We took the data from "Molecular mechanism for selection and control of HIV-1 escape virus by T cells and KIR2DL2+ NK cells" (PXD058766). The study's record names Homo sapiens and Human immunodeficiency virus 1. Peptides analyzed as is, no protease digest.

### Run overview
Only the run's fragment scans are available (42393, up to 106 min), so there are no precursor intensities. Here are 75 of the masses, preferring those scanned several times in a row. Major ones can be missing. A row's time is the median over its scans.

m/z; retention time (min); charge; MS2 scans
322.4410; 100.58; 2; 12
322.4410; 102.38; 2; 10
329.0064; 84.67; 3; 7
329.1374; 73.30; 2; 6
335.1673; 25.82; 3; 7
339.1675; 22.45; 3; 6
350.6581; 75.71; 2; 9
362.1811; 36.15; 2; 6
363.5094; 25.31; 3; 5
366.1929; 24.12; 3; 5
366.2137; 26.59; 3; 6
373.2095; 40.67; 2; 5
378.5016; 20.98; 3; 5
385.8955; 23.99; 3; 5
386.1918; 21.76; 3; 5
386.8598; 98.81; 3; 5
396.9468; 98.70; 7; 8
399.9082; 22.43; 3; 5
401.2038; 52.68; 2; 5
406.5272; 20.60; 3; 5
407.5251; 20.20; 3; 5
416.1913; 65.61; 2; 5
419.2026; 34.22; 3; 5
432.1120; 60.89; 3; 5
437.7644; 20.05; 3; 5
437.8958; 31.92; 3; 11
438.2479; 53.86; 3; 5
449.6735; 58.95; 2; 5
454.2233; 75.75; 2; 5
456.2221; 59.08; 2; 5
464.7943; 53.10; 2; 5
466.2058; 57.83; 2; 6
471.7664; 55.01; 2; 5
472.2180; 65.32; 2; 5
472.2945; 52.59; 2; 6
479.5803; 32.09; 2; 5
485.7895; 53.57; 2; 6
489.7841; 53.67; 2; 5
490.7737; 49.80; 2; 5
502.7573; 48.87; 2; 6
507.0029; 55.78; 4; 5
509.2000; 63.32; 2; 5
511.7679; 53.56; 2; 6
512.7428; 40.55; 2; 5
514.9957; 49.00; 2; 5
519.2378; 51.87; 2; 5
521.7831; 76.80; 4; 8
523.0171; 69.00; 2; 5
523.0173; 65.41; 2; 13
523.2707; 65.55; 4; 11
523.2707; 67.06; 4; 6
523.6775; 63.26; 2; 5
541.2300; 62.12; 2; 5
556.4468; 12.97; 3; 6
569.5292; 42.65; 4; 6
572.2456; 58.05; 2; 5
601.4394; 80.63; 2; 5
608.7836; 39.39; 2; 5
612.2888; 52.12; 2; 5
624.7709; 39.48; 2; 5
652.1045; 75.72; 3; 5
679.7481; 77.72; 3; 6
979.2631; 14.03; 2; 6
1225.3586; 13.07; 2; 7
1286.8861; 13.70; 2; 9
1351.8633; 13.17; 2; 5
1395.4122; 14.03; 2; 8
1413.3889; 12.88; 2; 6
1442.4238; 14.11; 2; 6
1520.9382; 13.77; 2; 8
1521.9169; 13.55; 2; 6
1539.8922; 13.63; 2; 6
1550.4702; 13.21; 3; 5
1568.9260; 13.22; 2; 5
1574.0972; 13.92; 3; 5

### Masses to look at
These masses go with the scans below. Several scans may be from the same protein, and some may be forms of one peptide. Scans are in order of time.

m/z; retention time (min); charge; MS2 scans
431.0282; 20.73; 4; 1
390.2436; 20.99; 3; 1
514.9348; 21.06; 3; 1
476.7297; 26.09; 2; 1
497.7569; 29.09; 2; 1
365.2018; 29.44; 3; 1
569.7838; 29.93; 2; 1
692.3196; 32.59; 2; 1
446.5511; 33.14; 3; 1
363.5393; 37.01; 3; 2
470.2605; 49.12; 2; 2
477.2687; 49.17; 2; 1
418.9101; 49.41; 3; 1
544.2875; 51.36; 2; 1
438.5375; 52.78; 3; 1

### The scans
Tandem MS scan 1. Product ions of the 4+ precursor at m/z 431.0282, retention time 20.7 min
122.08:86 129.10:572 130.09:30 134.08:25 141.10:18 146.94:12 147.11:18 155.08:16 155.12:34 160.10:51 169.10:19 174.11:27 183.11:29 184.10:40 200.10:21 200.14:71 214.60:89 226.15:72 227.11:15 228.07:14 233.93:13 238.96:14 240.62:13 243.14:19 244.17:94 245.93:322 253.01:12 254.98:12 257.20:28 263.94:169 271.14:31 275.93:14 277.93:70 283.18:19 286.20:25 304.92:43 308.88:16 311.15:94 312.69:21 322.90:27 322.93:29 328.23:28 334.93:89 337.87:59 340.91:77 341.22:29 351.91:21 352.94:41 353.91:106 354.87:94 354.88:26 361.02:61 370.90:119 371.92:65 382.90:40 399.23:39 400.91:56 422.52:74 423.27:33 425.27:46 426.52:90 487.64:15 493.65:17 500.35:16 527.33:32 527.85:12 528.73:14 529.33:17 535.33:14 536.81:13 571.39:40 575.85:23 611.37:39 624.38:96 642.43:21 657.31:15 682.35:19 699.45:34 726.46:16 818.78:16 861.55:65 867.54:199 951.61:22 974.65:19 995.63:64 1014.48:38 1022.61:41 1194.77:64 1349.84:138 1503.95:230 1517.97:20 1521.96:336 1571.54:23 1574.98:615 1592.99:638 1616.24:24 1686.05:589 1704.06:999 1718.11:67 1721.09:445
Match: KAGAAKAKKPAGAAKKPK, probability 0.99
Source protein: Histone H1.4 (H1-4, P10412)
Ion assignments: y(17)+ (1592.99); b(17)+ (1574.98); y(1)-H2O+ (129.10); p+ (1721.09); y(16)+ (1521.96); y(9)+ (867.54); b(15)+ (1349.84); y(2)+ (244.17); p-H2O++++ (426.52); y(2)-H2O+ (226.15); b(2)+ (200.14); y(10)+ (995.63); y(12)+ (1194.77); y(5)+ (571.39); b(5)+ (399.23); b(14)++ (611.37); y(7)+ (699.45); b(6)+ (527.33); int AGAA (271.14); y(1)-NH3+ (130.09); b(2)-NH3+ (183.11); int KAK (328.23); y(5)++ (286.20); b(13)++ (575.85); b(10)+ (951.61); int AGA (200.10); y(6)+ (642.43); y(1)+ (147.11); y(4)+ (500.35); b(8)+ (726.46)

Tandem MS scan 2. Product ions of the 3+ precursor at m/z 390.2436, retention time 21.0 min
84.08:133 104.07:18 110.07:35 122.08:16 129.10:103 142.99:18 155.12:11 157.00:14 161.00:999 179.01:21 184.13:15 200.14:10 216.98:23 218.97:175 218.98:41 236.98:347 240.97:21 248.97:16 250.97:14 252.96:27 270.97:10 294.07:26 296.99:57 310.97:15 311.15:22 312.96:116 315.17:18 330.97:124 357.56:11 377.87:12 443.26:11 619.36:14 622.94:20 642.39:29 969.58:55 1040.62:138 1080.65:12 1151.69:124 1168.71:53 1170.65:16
Compared with scan 1, this peptide measures about 552.37 Da lighter. Shared peaks include scan 1's b(2)+. Moved by the same mass: that scan's y(9)+ to 315.17 (y(4)+ here), y(10)+ to 443.26 (y(5)+ here), y(12)+ to 642.39 (y(7)+ here), y(16)+ to 969.58 (y(11)+ here), y(17)+ to 1040.62 (y(12)+ here).
Match: KAGAAKAKKPAGA, probability 0.90
Source protein: Histone H1.4 (H1-4, P10412) (or a close relative)
Ion assignments: y(12)+ (1040.62); immonium K-NH3 (84.08); y(11)+ (969.58); p+ (1168.71); y(7)+ (642.39); y(4)+ (315.17); y(5)+ (443.26); b(2)+ (200.14)

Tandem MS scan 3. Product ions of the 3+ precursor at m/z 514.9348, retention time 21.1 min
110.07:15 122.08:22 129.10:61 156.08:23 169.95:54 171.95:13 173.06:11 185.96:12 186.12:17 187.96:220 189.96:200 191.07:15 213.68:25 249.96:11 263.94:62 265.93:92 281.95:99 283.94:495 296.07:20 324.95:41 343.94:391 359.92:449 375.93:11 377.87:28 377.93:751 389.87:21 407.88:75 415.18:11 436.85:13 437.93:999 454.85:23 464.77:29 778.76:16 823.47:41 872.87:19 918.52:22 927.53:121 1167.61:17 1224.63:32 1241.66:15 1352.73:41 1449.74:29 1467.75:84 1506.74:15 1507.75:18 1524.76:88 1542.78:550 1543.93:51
Match: PKRKSPENTEGKDG, probability 0.90
Source protein: High mobility group nucleosome-binding domain-containing protein 3 (HMGN3, Q15651)
Ion assignments: p+ (1542.78); b(13)+ (1467.75); b(7)+ (823.47); b(12)+ (1352.73); b(11)+ (1224.63); b(13)-H2O+ (1449.74); b(10)+ (1167.61); y(2)+ (191.07); y(2)-H2O+ (173.06)

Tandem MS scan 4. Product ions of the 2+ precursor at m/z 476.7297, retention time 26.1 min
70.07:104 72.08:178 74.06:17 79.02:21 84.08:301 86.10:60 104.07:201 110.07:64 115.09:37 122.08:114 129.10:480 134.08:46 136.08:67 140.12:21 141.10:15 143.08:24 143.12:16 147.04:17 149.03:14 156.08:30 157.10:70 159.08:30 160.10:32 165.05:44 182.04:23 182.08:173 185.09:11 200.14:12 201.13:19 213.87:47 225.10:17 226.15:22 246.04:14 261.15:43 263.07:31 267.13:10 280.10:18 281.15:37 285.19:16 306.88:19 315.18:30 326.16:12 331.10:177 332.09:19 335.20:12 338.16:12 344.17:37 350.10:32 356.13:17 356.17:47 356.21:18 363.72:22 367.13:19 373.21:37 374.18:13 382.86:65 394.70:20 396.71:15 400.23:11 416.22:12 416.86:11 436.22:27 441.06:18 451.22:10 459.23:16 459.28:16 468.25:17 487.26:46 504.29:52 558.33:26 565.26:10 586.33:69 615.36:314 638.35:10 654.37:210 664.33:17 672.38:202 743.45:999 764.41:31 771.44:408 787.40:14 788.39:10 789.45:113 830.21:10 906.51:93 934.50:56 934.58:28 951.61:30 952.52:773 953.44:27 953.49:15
Match: ASRTGISNM[Oxidation], probability 0.90
Source protein: Putative RRN3-like protein RRN3P2 (RRN3P2, A6NIE6) (or a close relative)
Ion assignments: b(6)+ (586.33); immonium L/I (86.10); y(3)-NH3+ (350.10); y(2)-NH3+ (263.07); b(3)+ (315.18); b(2)+ (159.08); a(6)+ (558.33); y(3)+ (367.13); y(2)+ (280.10); immonium T (74.06); b(8)+ (787.40); b(4)+ (416.22)

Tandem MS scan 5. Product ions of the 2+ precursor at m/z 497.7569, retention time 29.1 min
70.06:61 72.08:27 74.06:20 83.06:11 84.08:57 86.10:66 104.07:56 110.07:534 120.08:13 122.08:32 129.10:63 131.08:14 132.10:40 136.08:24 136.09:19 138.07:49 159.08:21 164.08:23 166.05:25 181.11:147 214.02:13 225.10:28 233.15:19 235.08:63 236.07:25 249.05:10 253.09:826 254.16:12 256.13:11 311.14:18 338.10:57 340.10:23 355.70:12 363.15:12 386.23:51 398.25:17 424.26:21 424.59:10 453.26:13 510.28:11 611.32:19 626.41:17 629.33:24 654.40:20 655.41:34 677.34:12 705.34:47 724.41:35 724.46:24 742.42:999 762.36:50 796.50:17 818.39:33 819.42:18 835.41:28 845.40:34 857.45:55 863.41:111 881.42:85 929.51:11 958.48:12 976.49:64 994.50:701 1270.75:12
Match: HDPRAQGTL, probability 0.99
Source protein: HLA class II histocompatibility antigen, DP alpha 1 chain (HLA-DPA1, P20036)
Ion assignments: y(7)+ (742.42); b(2)+ (253.09); p+ (994.50); immonium H (110.07); b(8)+ (863.41); immonium L/I (86.10); b(2)-H2O+ (235.08); immonium P (70.06); y(8)+ (857.45); b(7)+ (762.36); b(6)+ (705.34); y(1)+ (132.10); y(7)-H2O+ (724.41); b(8)-H2O+ (845.40); a(8)+ (835.41); a(2)+ (225.10); int GT (159.08); immonium T (74.06); int PRAQGT (611.32); y(2)+ (233.15); int GT-CO (131.08); int PRAQ (453.26); int PR (254.16); a(6)+ (677.34); int PRAQG (510.28)

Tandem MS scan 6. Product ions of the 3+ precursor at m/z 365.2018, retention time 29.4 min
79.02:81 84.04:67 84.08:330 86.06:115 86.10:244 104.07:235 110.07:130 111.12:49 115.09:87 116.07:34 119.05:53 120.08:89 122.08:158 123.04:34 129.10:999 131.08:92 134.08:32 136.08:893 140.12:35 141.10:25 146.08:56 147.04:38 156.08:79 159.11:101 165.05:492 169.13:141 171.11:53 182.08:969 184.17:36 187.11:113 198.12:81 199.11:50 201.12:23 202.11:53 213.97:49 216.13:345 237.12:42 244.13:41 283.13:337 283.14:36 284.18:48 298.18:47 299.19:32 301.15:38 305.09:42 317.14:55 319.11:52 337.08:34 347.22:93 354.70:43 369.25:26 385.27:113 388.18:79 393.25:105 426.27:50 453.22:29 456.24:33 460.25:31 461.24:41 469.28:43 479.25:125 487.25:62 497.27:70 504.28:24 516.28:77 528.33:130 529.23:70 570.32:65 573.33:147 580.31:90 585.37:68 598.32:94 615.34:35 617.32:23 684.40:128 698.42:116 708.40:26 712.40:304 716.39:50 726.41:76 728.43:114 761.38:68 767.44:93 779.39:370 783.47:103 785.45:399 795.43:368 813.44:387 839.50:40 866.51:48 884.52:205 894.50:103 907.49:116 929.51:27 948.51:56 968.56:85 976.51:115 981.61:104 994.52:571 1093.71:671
Match: VSKGDKPVTY, probability 0.99
Source protein: Small ribosomal subunit protein uS3m (MRPS24, Q96EL2)
Ion assignments: y(1)+ (182.08); immonium Y (136.08); y(9)+ (994.52); y(7)+ (779.39); y(2)+ (283.13); immonium K-NH3 (84.08); b(7)+ (712.40); a(7)+ (684.40); y(4)+ (479.25); y(8)+ (907.49); y(9)-H2O+ (976.51); b(2)+ (187.11); b(9)-H2O+ (894.50); a(2)+ (159.11); b(6)-NH3+ (598.32); int SKGD (388.18); y(7)-H2O+ (761.38); b(5)+ (487.25); int KPVT (426.27); b(3)-NH3+ (298.18); y(4)-H2O+ (461.24); int KGD (301.15); b(6)+ (615.34)

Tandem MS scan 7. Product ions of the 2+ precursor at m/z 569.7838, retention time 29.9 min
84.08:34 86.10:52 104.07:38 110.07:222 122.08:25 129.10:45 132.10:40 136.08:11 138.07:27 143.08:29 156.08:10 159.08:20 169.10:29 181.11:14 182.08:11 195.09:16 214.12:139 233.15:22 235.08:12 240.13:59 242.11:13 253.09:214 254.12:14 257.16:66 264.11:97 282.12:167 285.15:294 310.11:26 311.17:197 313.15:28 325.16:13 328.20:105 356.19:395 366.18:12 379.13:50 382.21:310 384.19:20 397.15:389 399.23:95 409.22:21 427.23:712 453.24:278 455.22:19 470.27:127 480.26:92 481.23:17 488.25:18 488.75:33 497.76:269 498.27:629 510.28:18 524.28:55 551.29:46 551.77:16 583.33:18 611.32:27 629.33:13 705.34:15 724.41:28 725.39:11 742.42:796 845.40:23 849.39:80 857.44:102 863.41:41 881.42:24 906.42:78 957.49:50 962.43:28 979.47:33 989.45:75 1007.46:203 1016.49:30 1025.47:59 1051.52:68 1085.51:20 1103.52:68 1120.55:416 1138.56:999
Against scan 5, this peptide measures about 144.05 Da heavier. Shared peaks include scan 5's y(1)+, y(2)+, y(7)+ and y(8)+. Shifted by that mass: scan 5's b(2)+ to 397.15 (b(4)+ here), b(6)+ to 849.39 (b(8)+ here), b(7)+ to 906.42 (b(9)+ here), b(8)+ to 1007.46 (b(10)+ here).
Match: SGHDPRAQGTL, probability 0.99
Source protein: HLA class II histocompatibility antigen, DP alpha 1 chain (HLA-DPA1, P20036)
Ion assignments: p+ (1138.56); y(7)+ (742.42); b(4)+ (397.15); y(9)++ (497.76); immonium H (110.07); b(10)+ (1007.46); b(3)+ (282.12); y(8)+ (857.44); b(3)-H2O+ (264.11); b(8)+ (849.39); b(9)+ (906.42); b(10)-H2O+ (989.45); y(10)+ (1051.52); immonium L/I (86.10); b(4)-H2O+ (379.13); y(1)+ (132.10); a(10)+ (979.47); y(9)-H2O++ (488.75); y(7)-H2O+ (724.41); int PRAQGT (611.32); int GHD (310.11); y(2)+ (233.15); int PRAQG (510.28); a(3)+ (254.12); y(7)-NH3+ (725.39)

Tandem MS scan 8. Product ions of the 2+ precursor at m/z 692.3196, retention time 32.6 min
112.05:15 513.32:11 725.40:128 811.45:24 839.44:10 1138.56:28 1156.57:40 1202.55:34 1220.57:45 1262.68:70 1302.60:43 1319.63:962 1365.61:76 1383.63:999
Match: RSIRPDNM[Oxidation]SEY, probability 0.90
Source protein: Histone deacetylase 1 (HDAC1, Q13547) (or a close relative)
Ion assignments: p+ (1383.63); b(6)+ (725.40); b(10)+ (1202.55); b(10)-CH4SO+ (1138.56); a(7)+ (811.45); b(4)+ (513.32); b(7)+ (839.44)

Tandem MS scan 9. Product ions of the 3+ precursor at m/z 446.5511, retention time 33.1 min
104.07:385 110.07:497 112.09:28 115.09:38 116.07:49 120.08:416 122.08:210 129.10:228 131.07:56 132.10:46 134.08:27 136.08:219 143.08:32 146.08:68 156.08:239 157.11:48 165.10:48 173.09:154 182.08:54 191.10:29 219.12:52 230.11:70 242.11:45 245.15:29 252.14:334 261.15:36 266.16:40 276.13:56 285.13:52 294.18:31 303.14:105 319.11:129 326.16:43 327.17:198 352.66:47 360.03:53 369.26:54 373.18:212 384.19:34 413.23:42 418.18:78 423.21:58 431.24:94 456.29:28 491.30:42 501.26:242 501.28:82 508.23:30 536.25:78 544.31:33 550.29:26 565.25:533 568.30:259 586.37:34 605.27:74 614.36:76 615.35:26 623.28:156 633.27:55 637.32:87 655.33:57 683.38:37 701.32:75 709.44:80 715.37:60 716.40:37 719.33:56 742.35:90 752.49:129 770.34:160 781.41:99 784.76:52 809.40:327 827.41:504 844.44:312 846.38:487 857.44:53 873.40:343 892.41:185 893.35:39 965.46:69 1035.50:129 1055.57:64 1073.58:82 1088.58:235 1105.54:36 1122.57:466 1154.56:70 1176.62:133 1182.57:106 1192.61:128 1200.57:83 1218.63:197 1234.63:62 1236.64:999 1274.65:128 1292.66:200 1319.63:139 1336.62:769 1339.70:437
Match: RTDYSFHKFH, probability 0.99
Source protein: HLA class II histocompatibility antigen, DP alpha 1 chain (HLA-DPA1, P20036)
Ion assignments: immonium H (110.07); immonium F (120.08); y(4)+ (568.30); y(1)+ (156.08); immonium Y (136.08); b(3)+ (373.18); b(6)+ (770.34); b(5)+ (623.28); b(8)+ (1035.50); b(9)+ (1182.57); y(2)+ (303.14); y(3)+ (431.24); a(6)+ (742.35); b(4)+ (536.25); b(5)-H2O+ (605.27); y(7)+ (965.46); y(5)+ (715.37); y(2)-H2O+ (285.13); y(3)-H2O+ (413.23); immonium R-NH3 (112.09); y(4)-H2O+ (550.29)

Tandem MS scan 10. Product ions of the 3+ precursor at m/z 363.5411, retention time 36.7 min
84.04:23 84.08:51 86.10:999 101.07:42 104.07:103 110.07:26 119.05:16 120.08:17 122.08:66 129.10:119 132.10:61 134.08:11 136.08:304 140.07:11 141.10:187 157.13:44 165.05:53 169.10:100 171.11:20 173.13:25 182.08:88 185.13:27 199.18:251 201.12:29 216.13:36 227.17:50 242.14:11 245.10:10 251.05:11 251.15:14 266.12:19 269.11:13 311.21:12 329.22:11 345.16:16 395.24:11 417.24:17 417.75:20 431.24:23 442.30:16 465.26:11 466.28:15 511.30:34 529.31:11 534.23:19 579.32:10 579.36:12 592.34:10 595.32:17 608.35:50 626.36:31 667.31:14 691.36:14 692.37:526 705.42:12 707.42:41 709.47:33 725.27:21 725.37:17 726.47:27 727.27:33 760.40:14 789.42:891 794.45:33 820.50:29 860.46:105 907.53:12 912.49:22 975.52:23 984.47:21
Match: LSKLIHQSY, probability 0.99
Source protein: Protein zwilch homolog (ZWILCH, Q9H900)
Ion assignments: immonium L/I (86.10); immonium Y (136.08); y(1)+ (182.08); immonium K-NH3 (84.08); immonium Q (101.07); b(2)+ (201.12); b(7)+ (820.50); immonium H (110.07); a(2)+ (173.13); y(8)+ (975.52); immonium Q-NH3 (84.04); y(4)+ (534.23); b(4)+ (442.30); y(6)+ (760.40); y(2)+ (269.11); b(8)+ (907.53); b(3)-H2O+ (311.21); b(3)+ (329.22)

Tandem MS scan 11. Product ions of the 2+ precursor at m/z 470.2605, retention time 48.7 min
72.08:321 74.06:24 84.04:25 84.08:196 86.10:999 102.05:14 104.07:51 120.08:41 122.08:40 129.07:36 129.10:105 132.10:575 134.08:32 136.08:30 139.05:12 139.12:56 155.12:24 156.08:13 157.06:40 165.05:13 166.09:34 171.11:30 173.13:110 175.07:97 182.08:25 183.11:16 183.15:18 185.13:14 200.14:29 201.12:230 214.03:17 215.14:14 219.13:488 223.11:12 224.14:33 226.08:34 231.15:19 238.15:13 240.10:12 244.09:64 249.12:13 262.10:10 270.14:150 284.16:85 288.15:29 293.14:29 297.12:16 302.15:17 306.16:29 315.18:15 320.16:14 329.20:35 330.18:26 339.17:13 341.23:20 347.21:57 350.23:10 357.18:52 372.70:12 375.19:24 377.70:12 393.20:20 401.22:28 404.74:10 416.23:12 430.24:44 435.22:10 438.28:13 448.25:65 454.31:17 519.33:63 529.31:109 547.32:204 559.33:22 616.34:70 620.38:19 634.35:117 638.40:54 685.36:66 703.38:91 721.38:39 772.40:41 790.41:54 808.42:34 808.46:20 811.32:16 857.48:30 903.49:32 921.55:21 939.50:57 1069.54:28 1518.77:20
Match: KAFTVSSSL, probability 0.98
Source protein: Zinc finger protein 121 (ZNF121, P58317)
Ion assignments: immonium L/I (86.10); y(1)+ (132.10); y(2)+ (219.13); immonium V (72.08); y(2)-H2O+ (201.12); b(5)+ (547.32); immonium K-NH3 (84.08); b(6)+ (634.35); b(5)-H2O+ (529.31); int SS (175.07); b(7)-H2O+ (703.38); b(6)-H2O+ (616.34); b(4)+ (448.25); int SSS-H2O (244.09); a(5)+ (519.33); b(3)+ (347.21); b(8)-H2O+ (790.41); b(4)-H2O+ (430.24); immonium F (120.08); int SS-H2O (157.06); b(7)+ (721.38); b(3)-H2O+ (329.20); b(8)+ (808.42); b(2)+ (200.14); y(3)-H2O+ (288.15); y(3)+ (306.16); b(3)-NH3+ (330.18); y(4)-H2O+ (375.19); immonium T (74.06); y(4)+ (393.20); int AFT-H2O (302.15); b(2)-NH3+ (183.11); int AFT (320.16); int FT (249.12); int SSS (262.10); int FTVS (435.22)

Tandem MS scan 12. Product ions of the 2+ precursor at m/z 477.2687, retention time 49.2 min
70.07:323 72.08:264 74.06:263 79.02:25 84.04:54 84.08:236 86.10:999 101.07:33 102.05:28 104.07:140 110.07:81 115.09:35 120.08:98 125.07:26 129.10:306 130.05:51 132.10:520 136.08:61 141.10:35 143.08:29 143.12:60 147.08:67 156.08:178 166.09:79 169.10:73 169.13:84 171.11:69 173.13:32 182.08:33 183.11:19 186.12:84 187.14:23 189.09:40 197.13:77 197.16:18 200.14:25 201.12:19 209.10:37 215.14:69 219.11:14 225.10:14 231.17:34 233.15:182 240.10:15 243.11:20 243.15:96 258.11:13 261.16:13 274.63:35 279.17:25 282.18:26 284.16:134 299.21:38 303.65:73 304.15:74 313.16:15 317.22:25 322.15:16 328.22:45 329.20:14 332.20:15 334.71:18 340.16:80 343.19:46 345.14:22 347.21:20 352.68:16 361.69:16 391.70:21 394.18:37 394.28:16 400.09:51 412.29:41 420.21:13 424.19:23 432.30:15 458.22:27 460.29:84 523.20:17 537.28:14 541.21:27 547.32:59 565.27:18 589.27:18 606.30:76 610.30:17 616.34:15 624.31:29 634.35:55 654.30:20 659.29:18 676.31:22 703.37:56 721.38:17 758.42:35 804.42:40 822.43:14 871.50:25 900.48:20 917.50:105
Match: KAFISSSTL, probability 0.98
Source protein: Zinc finger protein 91 (ZNF91, Q05481) (or a close relative)
Ion assignments: immonium L/I (86.10); y(1)+ (132.10); immonium T (74.06); immonium K-NH3 (84.08); y(2)+ (233.15); immonium F (120.08); b(4)+ (460.29); y(2)-H2O+ (215.14); b(5)+ (547.32); b(7)-H2O+ (703.37); b(6)+ (634.35); b(8)-H2O+ (804.42); b(2)+ (200.14); b(3)+ (347.21); b(2)-NH3+ (183.11); b(7)+ (721.38); b(7)-NH3++ (352.68); int AFI (332.20); b(6)-H2O+ (616.34); a(4)+ (432.30); b(8)+ (822.43); b(3)-H2O+ (329.20)

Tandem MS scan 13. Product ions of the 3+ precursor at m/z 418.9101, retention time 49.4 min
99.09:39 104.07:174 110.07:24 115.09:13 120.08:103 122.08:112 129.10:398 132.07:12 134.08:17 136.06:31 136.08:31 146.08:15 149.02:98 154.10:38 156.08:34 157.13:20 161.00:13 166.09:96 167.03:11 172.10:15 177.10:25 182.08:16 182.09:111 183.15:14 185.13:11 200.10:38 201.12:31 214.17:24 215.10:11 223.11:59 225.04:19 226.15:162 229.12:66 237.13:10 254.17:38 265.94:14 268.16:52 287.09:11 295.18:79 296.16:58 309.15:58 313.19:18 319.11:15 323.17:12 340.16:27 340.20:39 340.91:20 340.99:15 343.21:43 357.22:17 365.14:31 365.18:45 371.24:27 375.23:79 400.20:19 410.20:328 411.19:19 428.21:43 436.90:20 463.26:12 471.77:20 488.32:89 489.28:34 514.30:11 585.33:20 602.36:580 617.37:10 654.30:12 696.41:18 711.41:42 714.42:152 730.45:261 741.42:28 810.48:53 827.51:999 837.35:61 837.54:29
Match: QAIDPKNLSRL, probability 0.99
Source protein: Serine-protein kinase ATM (ATM, Q13315)
Ion assignments: y(7)+ (827.51); y(5)+ (602.36); b(4)-H2O+ (410.20); y(6)+ (730.45); int PK (226.15); b(2)-H2O+ (182.09); y(4)+ (488.32); b(3)-H2O+ (295.18); y(3)+ (375.23); int ID (229.12); b(3)-NH3+ (296.16); y(7)-NH3+ (810.48); b(4)+ (428.21); int PKN (340.20); b(2)+ (200.10); int LS (201.12); int AI-CO (157.13); y(5)-NH3+ (585.33); y(8)++ (471.77); b(4)-NH3+ (411.19); b(3)+ (313.19); int PKNLSR (696.41); y(6)-NH3++ (357.22); y(8)-NH3++ (463.26); int AI (185.13)

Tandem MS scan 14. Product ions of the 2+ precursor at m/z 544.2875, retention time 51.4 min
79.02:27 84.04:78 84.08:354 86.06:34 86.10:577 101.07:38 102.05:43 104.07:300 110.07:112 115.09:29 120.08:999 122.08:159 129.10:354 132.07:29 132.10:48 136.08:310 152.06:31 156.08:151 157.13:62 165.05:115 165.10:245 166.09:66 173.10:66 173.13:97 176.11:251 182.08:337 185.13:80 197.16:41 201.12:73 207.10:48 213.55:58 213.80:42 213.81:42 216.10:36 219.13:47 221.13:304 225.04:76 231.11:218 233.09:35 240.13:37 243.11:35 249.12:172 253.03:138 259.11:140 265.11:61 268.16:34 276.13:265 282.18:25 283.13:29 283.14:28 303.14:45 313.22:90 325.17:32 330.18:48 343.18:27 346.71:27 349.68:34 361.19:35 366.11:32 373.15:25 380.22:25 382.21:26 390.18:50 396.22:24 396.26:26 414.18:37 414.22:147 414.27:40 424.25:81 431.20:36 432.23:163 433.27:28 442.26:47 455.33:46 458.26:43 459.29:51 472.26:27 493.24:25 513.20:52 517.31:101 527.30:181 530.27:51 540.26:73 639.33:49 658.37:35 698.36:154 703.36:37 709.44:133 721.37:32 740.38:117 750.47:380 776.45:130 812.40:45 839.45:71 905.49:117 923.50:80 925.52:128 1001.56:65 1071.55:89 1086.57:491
Match: FTVTVKETY, probability 0.98
Source protein: Fibronectin type III and SPRY domain-containing protein 2 (FSD2, A1L4K1)
Ion assignments: immonium F (120.08); immonium K-NH3 (84.08); y(1)+ (182.08); immonium Y (136.08); a(2)+ (221.13); b(2)-H2O+ (231.11); b(2)+ (249.12); y(6)+ (740.38); immonium E-H2O (84.04); y(4)+ (540.26); y(7)+ (839.45); y(5)+ (639.33); b(3)-H2O+ (330.18); immonium E (102.05); int TVKE (458.26); y(2)+ (283.13)

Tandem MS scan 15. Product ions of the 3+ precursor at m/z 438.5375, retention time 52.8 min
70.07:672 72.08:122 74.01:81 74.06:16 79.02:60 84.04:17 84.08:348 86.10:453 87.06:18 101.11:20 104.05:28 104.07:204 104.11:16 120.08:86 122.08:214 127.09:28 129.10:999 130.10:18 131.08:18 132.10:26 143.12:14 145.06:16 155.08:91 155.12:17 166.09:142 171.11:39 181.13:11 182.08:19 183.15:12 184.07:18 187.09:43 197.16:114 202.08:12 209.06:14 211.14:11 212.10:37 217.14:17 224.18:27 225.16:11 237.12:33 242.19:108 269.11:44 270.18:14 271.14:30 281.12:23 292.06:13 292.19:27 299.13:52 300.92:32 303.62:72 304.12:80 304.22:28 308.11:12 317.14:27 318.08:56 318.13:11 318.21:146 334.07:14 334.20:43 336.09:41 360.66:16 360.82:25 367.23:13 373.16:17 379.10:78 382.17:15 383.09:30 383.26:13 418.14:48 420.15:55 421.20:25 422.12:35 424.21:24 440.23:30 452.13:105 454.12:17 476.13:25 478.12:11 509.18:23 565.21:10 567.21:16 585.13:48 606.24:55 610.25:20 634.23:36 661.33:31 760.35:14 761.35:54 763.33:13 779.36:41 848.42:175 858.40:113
Match: unknown

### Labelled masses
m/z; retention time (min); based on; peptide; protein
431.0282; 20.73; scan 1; KAGAAKAKKPAGAAKKPK; H1-4
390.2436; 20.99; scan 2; KAGAAKAKKPAGA; H1-4 (or a close relative)
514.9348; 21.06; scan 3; PKRKSPENTEGKDG; HMGN3
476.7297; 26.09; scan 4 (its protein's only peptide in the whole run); ASRTGISNM[Oxidation]; RRN3P2 (or a close relative) (rests on one peptide)
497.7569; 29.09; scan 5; HDPRAQGTL; HLA-DPA1
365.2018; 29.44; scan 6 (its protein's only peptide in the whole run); VSKGDKPVTY; MRPS24 (rests on one peptide)
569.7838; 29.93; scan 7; SGHDPRAQGTL; HLA-DPA1
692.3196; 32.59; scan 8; RSIRPDNM[Oxidation]SEY; HDAC1 (or a close relative)
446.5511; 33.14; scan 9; RTDYSFHKFH; HLA-DPA1
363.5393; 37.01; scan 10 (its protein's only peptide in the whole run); LSKLIHQSY; ZWILCH (rests on one peptide)
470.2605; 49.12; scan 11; KAFTVSSSL; ZNF121
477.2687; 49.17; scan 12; KAFISSSTL; ZNF91 (or a close relative)
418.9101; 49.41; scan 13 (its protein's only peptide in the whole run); QAIDPKNLSRL; ATM (rests on one peptide)
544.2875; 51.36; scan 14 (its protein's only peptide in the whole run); FTVTVKETY; FSD2 (rests on one peptide)
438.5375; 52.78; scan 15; no label; -

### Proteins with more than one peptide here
- Scans 1 and 2: 2 peptides of Histone H1.4 (H1-4, P10412). These scans cover residues 122-139 of its 219 residues. 1 of the peptides could also come from a close relative.
- Scans 5, 7 and 9: 3 peptides of HLA class II histocompatibility antigen, DP alpha 1 chain (HLA-DPA1, P20036). These scans cover residues 171-180 and 250-260 of its 260 residues.